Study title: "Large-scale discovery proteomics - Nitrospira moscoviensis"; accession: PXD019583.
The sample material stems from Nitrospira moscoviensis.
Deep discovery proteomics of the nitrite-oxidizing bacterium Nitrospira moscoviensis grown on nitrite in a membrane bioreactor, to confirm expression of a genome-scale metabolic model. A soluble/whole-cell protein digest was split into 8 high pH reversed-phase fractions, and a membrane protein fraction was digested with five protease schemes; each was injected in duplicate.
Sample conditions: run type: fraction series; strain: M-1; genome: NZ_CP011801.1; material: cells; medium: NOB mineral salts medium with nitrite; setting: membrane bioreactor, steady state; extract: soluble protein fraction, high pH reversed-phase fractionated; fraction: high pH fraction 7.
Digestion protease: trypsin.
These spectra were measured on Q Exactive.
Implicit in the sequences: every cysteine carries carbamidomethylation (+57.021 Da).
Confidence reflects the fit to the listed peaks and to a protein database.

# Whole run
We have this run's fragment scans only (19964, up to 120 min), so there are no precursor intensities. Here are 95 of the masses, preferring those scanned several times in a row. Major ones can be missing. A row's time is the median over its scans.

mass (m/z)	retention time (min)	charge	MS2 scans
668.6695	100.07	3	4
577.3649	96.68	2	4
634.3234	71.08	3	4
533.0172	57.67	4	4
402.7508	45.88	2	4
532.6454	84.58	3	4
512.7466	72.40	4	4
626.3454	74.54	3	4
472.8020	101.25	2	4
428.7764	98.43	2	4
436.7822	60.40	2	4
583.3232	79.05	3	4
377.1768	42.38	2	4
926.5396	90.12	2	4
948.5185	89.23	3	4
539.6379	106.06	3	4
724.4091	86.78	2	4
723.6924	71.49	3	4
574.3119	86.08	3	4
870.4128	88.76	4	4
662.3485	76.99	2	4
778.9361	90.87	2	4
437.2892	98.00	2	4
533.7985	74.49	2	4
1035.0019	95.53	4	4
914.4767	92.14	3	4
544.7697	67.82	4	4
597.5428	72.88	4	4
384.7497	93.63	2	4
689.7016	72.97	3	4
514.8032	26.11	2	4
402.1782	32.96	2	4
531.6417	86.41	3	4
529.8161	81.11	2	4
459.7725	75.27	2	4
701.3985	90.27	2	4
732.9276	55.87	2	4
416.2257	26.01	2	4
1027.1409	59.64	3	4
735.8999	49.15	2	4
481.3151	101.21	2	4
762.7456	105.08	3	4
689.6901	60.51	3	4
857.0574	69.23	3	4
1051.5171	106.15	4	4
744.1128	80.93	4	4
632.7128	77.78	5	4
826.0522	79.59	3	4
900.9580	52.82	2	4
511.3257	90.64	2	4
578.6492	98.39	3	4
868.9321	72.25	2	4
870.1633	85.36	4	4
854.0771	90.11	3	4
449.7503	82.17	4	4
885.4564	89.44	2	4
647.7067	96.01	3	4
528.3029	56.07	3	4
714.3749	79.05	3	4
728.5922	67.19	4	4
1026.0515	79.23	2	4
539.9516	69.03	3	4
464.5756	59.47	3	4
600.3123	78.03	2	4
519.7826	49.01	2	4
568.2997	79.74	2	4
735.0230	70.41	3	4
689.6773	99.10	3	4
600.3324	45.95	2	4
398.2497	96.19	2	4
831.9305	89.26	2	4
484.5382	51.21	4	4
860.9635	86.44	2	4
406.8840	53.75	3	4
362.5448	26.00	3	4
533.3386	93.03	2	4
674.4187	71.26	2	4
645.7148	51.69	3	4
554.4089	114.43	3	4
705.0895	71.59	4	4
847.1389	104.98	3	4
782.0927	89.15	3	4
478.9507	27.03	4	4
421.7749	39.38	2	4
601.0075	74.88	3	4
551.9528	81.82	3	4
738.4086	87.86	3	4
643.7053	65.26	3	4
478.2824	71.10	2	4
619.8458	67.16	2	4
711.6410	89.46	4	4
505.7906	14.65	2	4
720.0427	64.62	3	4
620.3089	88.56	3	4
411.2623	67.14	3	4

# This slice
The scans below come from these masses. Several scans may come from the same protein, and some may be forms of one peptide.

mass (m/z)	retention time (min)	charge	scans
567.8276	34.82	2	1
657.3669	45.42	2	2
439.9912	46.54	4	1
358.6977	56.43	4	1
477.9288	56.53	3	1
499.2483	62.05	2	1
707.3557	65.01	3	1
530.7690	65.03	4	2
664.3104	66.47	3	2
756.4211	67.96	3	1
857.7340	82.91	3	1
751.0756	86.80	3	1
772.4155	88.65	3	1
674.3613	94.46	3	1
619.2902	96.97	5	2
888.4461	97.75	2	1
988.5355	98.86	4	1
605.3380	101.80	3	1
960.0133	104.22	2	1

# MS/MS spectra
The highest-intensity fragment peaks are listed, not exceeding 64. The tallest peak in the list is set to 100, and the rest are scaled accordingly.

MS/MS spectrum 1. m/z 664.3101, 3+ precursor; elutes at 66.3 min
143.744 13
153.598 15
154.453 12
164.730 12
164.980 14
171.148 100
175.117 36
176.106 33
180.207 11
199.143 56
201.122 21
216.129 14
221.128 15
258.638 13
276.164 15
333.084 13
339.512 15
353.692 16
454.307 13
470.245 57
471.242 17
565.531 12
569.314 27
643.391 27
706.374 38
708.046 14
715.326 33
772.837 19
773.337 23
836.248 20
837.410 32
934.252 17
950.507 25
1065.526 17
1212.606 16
First choice: VVFTN(deam)GCFDLMHVGHTR
Match confidence: very likely
Other contenders: none
Marked peaks: a2 = 171.15 | y1 = 175.12 | b2 = 199.14 | y2 = 276.16 | int. N(deam)GC = 333.08 | y6^2+ = 353.69 | y4 = 470.25 | y5 = 569.31 | y6 = 706.37 | y12^2+ = 715.33 | y13^2+ = 772.84 | y13^2+ isotope = 773.34 | y7 = 837.41 | y8 = 950.51 | y9 = 1065.53 | y10 = 1212.61

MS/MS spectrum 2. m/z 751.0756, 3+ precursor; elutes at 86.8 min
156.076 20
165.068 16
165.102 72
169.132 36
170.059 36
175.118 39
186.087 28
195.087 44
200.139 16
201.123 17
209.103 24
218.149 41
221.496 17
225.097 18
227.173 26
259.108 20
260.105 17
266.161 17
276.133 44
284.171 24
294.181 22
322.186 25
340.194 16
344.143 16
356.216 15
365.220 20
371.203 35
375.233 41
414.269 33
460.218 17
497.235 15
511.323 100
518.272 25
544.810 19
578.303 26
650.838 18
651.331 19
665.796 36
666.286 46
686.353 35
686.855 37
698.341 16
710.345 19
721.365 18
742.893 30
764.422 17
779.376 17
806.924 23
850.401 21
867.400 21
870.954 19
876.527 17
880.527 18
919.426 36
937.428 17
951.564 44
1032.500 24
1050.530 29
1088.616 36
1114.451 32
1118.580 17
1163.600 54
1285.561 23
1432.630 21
First choice: HGQDLDLASLIHAIQQPPVAK
Match confidence: near certain
Other contenders: none
Marked peaks: int. GQ = 186.09 | b2 = 195.09 | y2-H2O = 200.14 | y2-NH3 = 201.12 | int. HA = 209.10 | y2 = 218.15 | int. LI = 227.17 | b5^2+ = 276.13 | int. PPV = 294.18 | int. IHA = 322.19 | int. DLD = 344.14 | int. PPVA = 365.22 | y4 = 414.27 | b9-H2O^2+ = 460.22 | y5 = 511.32 | y10^2+ = 544.81 | b12^2+ = 650.84 | b6 = 666.29 | b13^2+ = 686.35 | b13^2+ isotope = 686.86 | b14^2+ = 742.89 | b7 = 779.38 | b15^2+ = 806.92 | b8 = 850.40 | b16^2+ = 870.95 | y8 = 880.53 | b9-H2O = 919.43 | b9 = 937.43 | y9 = 951.56 | b10-H2O = 1032.50 | b10 = 1050.53 | y10 = 1088.62 | b11 = 1163.60

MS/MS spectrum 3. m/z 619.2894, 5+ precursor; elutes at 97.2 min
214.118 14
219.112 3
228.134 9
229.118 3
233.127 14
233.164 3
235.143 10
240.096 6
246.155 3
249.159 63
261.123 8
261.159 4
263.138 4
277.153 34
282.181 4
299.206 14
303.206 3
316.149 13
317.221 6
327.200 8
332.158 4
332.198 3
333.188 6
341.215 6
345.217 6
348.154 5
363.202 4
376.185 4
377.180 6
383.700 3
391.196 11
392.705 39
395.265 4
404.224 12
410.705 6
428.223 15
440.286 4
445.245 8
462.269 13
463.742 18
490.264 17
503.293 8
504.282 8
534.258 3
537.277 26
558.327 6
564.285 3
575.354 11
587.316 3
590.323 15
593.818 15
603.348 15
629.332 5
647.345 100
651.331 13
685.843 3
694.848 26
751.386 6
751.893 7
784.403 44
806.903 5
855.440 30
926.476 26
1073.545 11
First choice: no peptide assigned

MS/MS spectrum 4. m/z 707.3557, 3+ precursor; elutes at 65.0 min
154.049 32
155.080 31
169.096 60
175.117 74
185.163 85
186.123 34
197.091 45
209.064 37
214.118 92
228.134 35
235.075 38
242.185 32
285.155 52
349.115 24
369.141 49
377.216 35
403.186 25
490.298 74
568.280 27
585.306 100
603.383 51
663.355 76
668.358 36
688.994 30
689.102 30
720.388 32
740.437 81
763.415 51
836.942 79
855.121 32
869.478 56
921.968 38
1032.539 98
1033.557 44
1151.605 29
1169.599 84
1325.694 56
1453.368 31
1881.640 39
First choice: VNSM(ox)FSLGVHYEHLLTTR
Match confidence: near certain
Other contenders: none
Marked peaks: y1 = 175.12 | a2 = 186.12 | b2-NH3 = 197.09 | b2 = 214.12 | int. SM(ox) = 235.08 | int. NSM(ox) = 349.12 | y3 = 377.22 | y4 = 490.30 | y9^2+ = 585.31 | y5 = 603.38 | y11^2+ = 663.36 | y6 = 740.44 | y13^2+ = 763.42 | y14^2+ = 836.94 | y7 = 869.48 | y8 = 1032.54 | y9-H2O = 1151.61 | y9 = 1169.60 | y11 = 1325.69

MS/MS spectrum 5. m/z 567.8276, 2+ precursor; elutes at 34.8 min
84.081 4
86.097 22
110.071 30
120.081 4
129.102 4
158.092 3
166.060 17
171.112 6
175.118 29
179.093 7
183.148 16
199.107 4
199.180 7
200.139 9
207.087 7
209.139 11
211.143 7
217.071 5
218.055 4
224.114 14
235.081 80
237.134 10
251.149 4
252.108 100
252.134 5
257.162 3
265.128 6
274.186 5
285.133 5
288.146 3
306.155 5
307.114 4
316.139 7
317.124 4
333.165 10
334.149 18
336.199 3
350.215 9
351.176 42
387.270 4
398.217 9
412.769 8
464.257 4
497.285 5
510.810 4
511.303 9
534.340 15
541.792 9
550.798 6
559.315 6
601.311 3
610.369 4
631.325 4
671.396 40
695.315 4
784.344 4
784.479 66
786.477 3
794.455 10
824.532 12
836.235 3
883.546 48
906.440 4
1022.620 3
First choice: NHVIHFLVR
Match confidence: near certain
Other contenders: none
Marked peaks: imm L/I = 86.10 | imm H = 110.07 | imm F = 120.08 | y1-NH3 = 158.09 | y1 = 175.12 | int. HV-CO = 209.14 | a2 = 224.11 | b2-NH3 = 235.08 | int. HV = 237.13 | int. IH = 251.15 | b2 = 252.11 | y2-NH3 = 257.16 | y2 = 274.19 | int. HF = 285.13 | b3-H2O = 333.17 | b3-NH3 = 334.15 | y5^2+ = 336.20 | int. HVI = 350.22 | b3 = 351.18 | y3 = 387.27 | int. IHF = 398.22 | b4 = 464.26 | int. VIHF = 497.29 | y8^2+ = 510.81 | int. IHFL = 511.30 | y4 = 534.34 | precursor-NH3^2+ = 559.32 | b5 = 601.31 | y5 = 671.40 | y6 = 784.48 | y7 = 883.55

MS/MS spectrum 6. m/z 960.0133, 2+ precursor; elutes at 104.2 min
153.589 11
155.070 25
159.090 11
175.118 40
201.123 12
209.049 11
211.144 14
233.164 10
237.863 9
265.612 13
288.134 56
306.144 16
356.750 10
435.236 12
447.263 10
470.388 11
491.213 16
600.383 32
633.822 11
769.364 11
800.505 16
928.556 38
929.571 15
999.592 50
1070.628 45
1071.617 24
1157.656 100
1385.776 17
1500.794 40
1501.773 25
First choice: GTFLDDLSAAQTVAQLLR
Match confidence: near certain
Other contenders: none
Marked peaks: y1 = 175.12 | int. LS = 201.12 | b3-H2O = 288.13 | b3 = 306.14 | int. FLDD = 491.21 | y5 = 600.38 | y7 = 800.51 | y8 = 928.56 | y9 = 999.59 | y10 = 1070.63 | y11 = 1157.66 | y13 = 1385.78 | y14 = 1500.79

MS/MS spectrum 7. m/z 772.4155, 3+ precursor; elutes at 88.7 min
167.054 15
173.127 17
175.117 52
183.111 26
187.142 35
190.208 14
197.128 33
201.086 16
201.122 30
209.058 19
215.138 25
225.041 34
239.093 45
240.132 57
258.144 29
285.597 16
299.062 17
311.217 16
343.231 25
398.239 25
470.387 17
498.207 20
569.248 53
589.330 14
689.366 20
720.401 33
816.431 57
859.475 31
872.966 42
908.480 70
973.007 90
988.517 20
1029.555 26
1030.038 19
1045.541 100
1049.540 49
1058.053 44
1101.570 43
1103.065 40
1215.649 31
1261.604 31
First choice: LSGLEALTIRPDSNFINIGER
Match confidence: near certain
Other contenders: none
Marked peaks: a2 = 173.13 | y1 = 175.12 | b2-H2O = 183.11 | int. EA = 201.09 | b2 = 201.12 | b3-H2O = 240.13 | b3 = 258.14 | int. INIG = 398.24 | y14^2+ = 816.43 | y15^2+ = 872.97 | y16^2+ = 908.48 | y17^2+ = 973.01 | y18^2+ = 1029.56 | y9 = 1049.54 | y19^2+ = 1058.05 | y20^2+ = 1101.57 | y11 = 1261.60
Probable co-eluting peptide: ITIGLGEGITGWVAR [z=2] - b2 = 215.14 | y6 = 689.37 | y8 = 859.48 | y9 = 988.52 | y10 = 1045.54

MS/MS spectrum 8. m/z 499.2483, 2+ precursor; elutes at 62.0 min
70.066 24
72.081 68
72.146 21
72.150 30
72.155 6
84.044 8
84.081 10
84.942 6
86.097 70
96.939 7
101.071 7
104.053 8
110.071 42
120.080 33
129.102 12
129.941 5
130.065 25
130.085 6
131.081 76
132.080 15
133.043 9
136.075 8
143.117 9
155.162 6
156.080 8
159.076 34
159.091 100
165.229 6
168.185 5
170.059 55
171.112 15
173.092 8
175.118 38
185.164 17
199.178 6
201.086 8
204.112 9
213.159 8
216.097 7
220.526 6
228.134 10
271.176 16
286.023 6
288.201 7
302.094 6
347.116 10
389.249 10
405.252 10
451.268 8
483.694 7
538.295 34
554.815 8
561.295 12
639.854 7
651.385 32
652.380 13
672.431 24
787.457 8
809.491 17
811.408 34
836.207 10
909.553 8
First choice: WCLSYLR
Match confidence: near certain
Other contenders: none
Marked peaks: imm L/I = 86.10 | imm C(cam) = 133.04 | imm Y = 136.08 | imm W = 159.09 | y1 = 175.12 | y2-NH3 = 271.18 | y2 = 288.20 | b2 = 347.12 | y3 = 451.27 | y4 = 538.30 | y5 = 651.39 | y6 = 811.41

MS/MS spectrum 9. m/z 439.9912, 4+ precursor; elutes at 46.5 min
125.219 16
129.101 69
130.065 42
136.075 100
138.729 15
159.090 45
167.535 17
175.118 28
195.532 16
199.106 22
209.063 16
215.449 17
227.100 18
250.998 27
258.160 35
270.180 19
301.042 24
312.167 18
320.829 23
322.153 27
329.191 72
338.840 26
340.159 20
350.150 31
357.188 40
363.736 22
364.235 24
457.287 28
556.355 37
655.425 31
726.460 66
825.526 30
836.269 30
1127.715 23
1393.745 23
First choice: GKGNPEYWVAVVKPGR
Match confidence: near certain
Other contenders: none
Marked peaks: imm Y = 136.08 | imm W = 159.09 | y1 = 175.12 | int. PE-CO = 199.11 | int. PE = 227.10 | int. VAV = 270.18 | y3-NH3 = 312.17 | int. YW-CO = 322.15 | y3 = 329.19 | b4-NH3 = 340.16 | int. YW = 350.15 | b4 = 357.19 | y7^2+ = 363.74 | y4 = 457.29 | y5 = 556.36 | y6 = 655.43 | y7 = 726.46 | y8 = 825.53

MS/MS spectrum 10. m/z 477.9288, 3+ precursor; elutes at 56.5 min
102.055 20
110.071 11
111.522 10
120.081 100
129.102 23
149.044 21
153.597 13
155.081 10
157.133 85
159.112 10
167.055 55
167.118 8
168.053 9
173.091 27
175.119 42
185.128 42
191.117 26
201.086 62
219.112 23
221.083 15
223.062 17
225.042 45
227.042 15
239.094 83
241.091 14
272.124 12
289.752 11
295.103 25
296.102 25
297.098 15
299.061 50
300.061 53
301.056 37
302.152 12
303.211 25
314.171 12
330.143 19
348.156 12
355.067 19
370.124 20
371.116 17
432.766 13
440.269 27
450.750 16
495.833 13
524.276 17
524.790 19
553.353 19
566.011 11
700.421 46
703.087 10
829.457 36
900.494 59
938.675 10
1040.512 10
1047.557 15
First choice: LAEAFAEFLHKR
Match confidence: near certain
Other contenders: none
Marked peaks: imm E = 102.06 | imm H = 110.07 | imm F = 120.08 | a2 = 157.13 | b2-H2O = 167.12 | y1 = 175.12 | b2 = 185.13 | int. AEA = 272.12 | y2 = 303.21 | b3 = 314.17 | y3 = 440.27 | y7^2+ = 450.75 | y8^2+ = 524.28 | y4 = 553.35 | y5 = 700.42 | y6 = 829.46 | y7 = 900.49 | y8 = 1047.56

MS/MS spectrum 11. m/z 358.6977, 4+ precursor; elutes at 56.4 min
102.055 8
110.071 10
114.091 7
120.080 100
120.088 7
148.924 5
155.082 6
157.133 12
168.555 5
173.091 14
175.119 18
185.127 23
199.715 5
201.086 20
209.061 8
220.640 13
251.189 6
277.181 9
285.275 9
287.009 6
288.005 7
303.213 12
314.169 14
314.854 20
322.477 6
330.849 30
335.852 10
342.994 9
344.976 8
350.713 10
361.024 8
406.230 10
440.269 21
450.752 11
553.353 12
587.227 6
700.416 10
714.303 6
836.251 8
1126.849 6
Same neutral mass as scan 10, at another charge and at about the same time. Recurring here: that scan's b2, b3, y1, y2, y3, y4, y5 and y7^2+.
First choice: LAEAFAEFLHKR
Match confidence: near certain
Other contenders: none
Marked peaks: imm E = 102.06 | imm H = 110.07 | imm F = 120.08 | a2 = 157.13 | int. AE-CO = 173.09 | y1 = 175.12 | b2 = 185.13 | int. AE = 201.09 | y3^2+ = 220.64 | y4^2+ = 277.18 | y2 = 303.21 | b3 = 314.17 | y5^2+ = 350.71 | y6-H2O^2+ = 406.23 | y3 = 440.27 | y7^2+ = 450.75 | y4 = 553.35 | y5 = 700.42

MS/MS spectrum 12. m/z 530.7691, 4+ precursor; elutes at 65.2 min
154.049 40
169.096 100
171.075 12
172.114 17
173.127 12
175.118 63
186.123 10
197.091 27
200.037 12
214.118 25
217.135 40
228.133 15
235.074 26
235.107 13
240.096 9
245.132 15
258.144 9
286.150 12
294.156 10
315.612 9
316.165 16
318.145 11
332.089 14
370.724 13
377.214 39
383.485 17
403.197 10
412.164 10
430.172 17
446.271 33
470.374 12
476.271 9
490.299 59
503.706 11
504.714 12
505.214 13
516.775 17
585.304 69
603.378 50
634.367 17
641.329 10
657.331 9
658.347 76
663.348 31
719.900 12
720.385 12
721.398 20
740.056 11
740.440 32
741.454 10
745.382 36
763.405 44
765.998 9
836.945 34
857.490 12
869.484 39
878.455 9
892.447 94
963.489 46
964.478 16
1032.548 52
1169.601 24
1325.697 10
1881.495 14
Same neutral mass as scan 4, in a different charge state and at about the same time. Shared peaks include scan 4's y7, y8, y9, y9^2+, y11, y11^2+, y13^2+ and y14^2+.
First choice: VNSM(ox)FSLGVHYEHLLTTR
Match confidence: near certain
Other contenders: none
Marked peaks: y1 = 175.12 | a2 = 186.12 | b2-NH3 = 197.09 | b2 = 214.12 | int. SM(ox) = 235.07 | int. FS = 235.11 | int. SLG = 258.14 | int. GVH = 294.16 | y6^2+ = 370.72 | y3 = 377.21 | b4-H2O = 430.17 | y4 = 490.30 | y8^2+ = 516.78 | y9^2+ = 585.30 | y5 = 603.38 | y11^2+ = 663.35 | y12^2+ = 719.90 | y6 = 740.44 | y13^2+ = 763.41 | y14^2+ = 836.95 | y7 = 869.48 | b17-H2O^2+ = 964.48 | y8 = 1032.55 | y9 = 1169.60 | y11 = 1325.70

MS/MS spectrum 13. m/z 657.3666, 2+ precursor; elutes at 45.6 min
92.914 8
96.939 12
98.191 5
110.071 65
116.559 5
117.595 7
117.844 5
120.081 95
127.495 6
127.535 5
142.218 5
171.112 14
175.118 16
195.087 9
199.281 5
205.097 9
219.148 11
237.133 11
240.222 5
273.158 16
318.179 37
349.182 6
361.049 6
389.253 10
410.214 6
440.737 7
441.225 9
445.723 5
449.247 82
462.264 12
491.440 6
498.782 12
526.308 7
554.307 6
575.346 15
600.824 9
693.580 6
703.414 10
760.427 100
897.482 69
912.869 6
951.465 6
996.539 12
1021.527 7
First choice: IGFVHGQLLSSR
Match confidence: near certain
Other contenders: none
Marked peaks: imm H = 110.07 | imm F = 120.08 | b2 = 171.11 | y1 = 175.12 | int. HG = 195.09 | int. GF = 205.10 | int. VH = 237.13 | b3 = 318.18 | y3 = 349.18 | y8-NH3^2+ = 440.74 | int. GFVH = 441.23 | y8^2+ = 449.25 | y4 = 462.26 | y9^2+ = 498.78 | a5 = 526.31 | b5 = 554.31 | y5 = 575.35 | y11^2+ = 600.82 | y6 = 703.41 | y7 = 760.43 | y8 = 897.48

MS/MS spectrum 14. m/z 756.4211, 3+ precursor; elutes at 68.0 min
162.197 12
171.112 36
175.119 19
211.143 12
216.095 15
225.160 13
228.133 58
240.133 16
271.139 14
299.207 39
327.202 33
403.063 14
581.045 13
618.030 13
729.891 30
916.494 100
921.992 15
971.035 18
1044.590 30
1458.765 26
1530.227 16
First choice: AVGVVGNLVSQAQKPGFVNQVR
Match confidence: very likely
Other contenders: none
Marked peaks: b2 = 171.11 | y1 = 175.12 | int. SQ = 216.10 | b3 = 228.13 | int. VGN = 271.14 | a4 = 299.21 | b4 = 327.20 | y13^2+ = 729.89 | y8 = 916.49 | y18^2+ = 971.04 | y9 = 1044.59 | y13 = 1458.77

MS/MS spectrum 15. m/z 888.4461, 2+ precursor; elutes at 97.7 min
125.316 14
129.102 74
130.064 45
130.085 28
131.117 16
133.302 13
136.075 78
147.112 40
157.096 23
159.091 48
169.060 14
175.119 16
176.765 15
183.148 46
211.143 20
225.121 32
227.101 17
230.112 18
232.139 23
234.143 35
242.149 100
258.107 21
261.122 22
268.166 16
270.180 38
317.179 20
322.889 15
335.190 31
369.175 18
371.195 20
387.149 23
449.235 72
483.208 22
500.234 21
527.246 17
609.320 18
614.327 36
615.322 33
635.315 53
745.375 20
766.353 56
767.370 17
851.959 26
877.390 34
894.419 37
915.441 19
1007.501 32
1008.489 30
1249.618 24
First choice: GVIQEELIQMWNTSK
Match confidence: near certain
Other contenders: none
Marked peaks: a2 = 129.10 | y1-NH3 = 130.09 | y1 = 147.11 | b2 = 157.10 | imm W = 159.09 | int. QE-CO = 230.11 | y2 = 234.14 | int. IQ = 242.15 | int. QE = 258.11 | b3 = 270.18 | y3-H2O = 317.18 | y3 = 335.19 | int. QEE = 387.15 | y4 = 449.24 | int. IQEE = 500.23 | y5 = 635.32 | y6 = 766.35 | y7-NH3 = 877.39 | y7 = 894.42 | y8 = 1007.50 | y10 = 1249.62

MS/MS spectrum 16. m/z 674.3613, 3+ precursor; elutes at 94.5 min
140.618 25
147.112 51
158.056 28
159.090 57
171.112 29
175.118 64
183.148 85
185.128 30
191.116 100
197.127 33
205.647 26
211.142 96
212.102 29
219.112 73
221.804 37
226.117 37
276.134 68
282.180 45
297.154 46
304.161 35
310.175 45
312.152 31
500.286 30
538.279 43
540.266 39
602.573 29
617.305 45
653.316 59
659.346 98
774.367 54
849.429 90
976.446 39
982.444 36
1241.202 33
First choice: AFGLGVVLATQNPVDLDYK with an M+1 precursor
Match confidence: very likely
Other contenders: none
Marked peaks: y1 = 147.11 | a2 = 191.12 | b2 = 219.11 | b3 = 276.13 | y2 = 310.18 | int. PVD = 312.15 | y4 = 538.28 | int. PVDLD = 540.27 | y5 = 653.32 | y7 = 849.43

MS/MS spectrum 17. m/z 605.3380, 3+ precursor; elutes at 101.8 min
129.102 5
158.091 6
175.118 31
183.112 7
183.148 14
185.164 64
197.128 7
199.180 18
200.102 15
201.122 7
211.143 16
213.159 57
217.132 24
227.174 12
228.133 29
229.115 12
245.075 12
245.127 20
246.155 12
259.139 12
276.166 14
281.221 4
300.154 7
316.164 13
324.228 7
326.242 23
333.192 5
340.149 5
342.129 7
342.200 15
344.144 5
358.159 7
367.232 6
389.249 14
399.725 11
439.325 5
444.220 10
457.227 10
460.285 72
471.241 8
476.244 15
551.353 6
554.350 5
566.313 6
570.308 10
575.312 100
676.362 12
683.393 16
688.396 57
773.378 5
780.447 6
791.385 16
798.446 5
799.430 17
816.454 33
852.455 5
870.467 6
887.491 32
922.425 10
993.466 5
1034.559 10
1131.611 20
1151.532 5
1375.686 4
First choice: VLLLDEPFAQIDALTR
Match confidence: near certain
Other contenders: none
Marked peaks: y1-NH3 = 158.09 | y1 = 175.12 | a2 = 185.16 | int. LL-CO = 199.18 | int. AQ = 200.10 | int. LD-CO = 201.12 | b2 = 213.16 | int. PF-CO = 217.13 | int. LL = 227.17 | int. LD = 229.12 | int. DE = 245.08 | int. PF = 245.13 | y2-NH3 = 259.14 | y2 = 276.17 | int. IDA = 300.15 | int. PFA = 316.16 | b3 = 326.24 | int. LDE-H2O = 340.15 | int. DEP = 342.13 | int. LLD = 342.20 | int. LDE = 358.16 | y3 = 389.25 | y7-H2O^2+ = 399.73 | b4 = 439.33 | int. PFAQ = 444.22 | y4 = 460.29 | int. LLDE = 471.24 | b5 = 554.35 | y10^2+ = 566.31 | y5 = 575.31 | b6 = 683.39 | y6 = 688.40 | b7 = 780.45 | y7-H2O = 798.45 | y7-NH3 = 799.43 | y7 = 816.45 | y8-NH3 = 870.47 | y8 = 887.49 | y9 = 1034.56 | y10 = 1131.61 | y12 = 1375.69

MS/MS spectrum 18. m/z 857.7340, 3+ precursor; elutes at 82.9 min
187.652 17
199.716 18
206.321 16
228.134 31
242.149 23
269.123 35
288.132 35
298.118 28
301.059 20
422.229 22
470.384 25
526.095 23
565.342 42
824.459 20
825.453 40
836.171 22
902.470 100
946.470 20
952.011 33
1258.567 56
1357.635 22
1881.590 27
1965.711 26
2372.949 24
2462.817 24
First choice: EWAQN(deam)GWLNIVGGCCGTTPAHIK with an M+1 precursor
Match confidence: toss-up
Other contenders: EWAQNGWLN(deam)IVGGCCGTTPAHIK with an M+1 precursor, long shot
Marked peaks (first sequence): a2 = 288.13 | b2-H2O = 298.12 | y5 = 565.34 | y8 = 824.46 | y12 = 1258.57 | y13 = 1357.64

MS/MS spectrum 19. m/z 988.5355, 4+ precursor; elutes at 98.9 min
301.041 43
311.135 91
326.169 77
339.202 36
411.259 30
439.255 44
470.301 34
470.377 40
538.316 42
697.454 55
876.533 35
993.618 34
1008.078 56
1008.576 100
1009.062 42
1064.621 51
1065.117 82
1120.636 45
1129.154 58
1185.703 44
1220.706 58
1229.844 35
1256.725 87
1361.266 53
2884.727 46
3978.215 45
First choice: EAQPDLIVSDCPLAALQIDQASQAIRPTLHPIQIVK with an M+2 precursor
Match confidence: toss-up
Other contenders: none
Marked peaks: b3-H2O = 311.14 | int. PDL = 326.17 | int. PIQ = 339.20 | int. PDLI = 439.26 | y4-NH3 = 470.30 | y6 = 697.45 | y18^2+ = 1008.08 | y18^2+ isotope = 1008.58 | y19^2+ = 1064.62 | y19^2+ isotope = 1065.12 | y22^2+ = 1220.71 | y25^2+ = 1361.27

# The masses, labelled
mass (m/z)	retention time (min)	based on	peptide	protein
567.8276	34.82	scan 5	NHVIHFLVR	ABC transporter, ATP-binding protein NrtD (A0A0K2G9Q5)
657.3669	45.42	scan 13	IGFVHGQLLSSR	Uncharacterized protein (A0A0K2G9Z6)
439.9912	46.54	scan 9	GKGNPEYWVAVVKPGR	rplP
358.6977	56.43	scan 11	LAEAFAEFLHKR	metH
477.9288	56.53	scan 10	LAEAFAEFLHKR	metH
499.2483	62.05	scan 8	WCLSYLR	ATP-binding protein (A0A0K2G8N2)
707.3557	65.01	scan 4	VNSM(ox)FSLGVHYEHLLTTR	Uncharacterized protein (A0A0K2G9Z6)
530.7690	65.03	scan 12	VNSM(ox)FSLGVHYEHLLTTR	Uncharacterized protein (A0A0K2G9Z6)
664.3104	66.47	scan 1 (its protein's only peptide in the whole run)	VVFTN(deam)GCFDLMHVGHTR	rfaEb (rests on one peptide)
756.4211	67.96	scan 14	AVGVVGNLVSQAQKPGFVNQVR	metH
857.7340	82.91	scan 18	EWAQN(deam)GWLNIVGGCCGTTPAHIK with an M+1 precursor (only a guess)	metH, if the peptide is right
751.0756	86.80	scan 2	HGQDLDLASLIHAIQQPPVAK	ATP-binding protein (A0A0K2G8N2)
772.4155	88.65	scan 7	LSGLEALTIRPDSNFINIGER	metH
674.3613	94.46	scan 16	AFGLGVVLATQNPVDLDYK with an M+1 precursor	ATP-binding protein (A0A0K2G8N2)
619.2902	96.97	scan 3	unknown	-
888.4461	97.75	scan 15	GVIQEELIQMWNTSK	ABC transporter, ATP-binding protein NrtD (A0A0K2G9Q5)
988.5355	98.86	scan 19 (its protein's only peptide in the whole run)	EAQPDLIVSDCPLAALQIDQASQAIRPTLHPIQIVK with an M+2 precursor (uncertain)	Fe-S oxidoreductase (A0A0K2GEP5), if the peptide is right (rests on one peptide)
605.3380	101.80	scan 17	VLLLDEPFAQIDALTR	ABC transporter, ATP-binding protein NrtD (A0A0K2G9Q5)
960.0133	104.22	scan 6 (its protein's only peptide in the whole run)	GTFLDDLSAAQTVAQLLR	gidA (rests on one peptide)

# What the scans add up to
- Scans 2, 8 and 16: 3 peptides of ATP-binding protein (NITMOv2_0506, A0A0K2G8N2). These scans cover residues 230-250, 376-394 and 465-471 of its 832 residues.
- Scans 4, 12 and 13: 2 peptides of Uncharacterized protein (NITMOv2_1266, A0A0K2G9Z6). These scans cover residues 147-158 and 253-270 of its 322 residues.
- Scans 5, 15 and 17: 3 peptides of ABC transporter, ATP-binding protein NrtD (NITMOv2_1273, A0A0K2G9Q5). These scans cover residues 159-189 and 248-256 of its 280 residues.
- Scans 7, 10, 11 and 14: 3 peptides of Methionine synthase (metH, A0A0K2GCU2). These scans cover residues 346-366, 867-888 and 1100-1111 of its 1232 residues. Scan 18 may belong here too.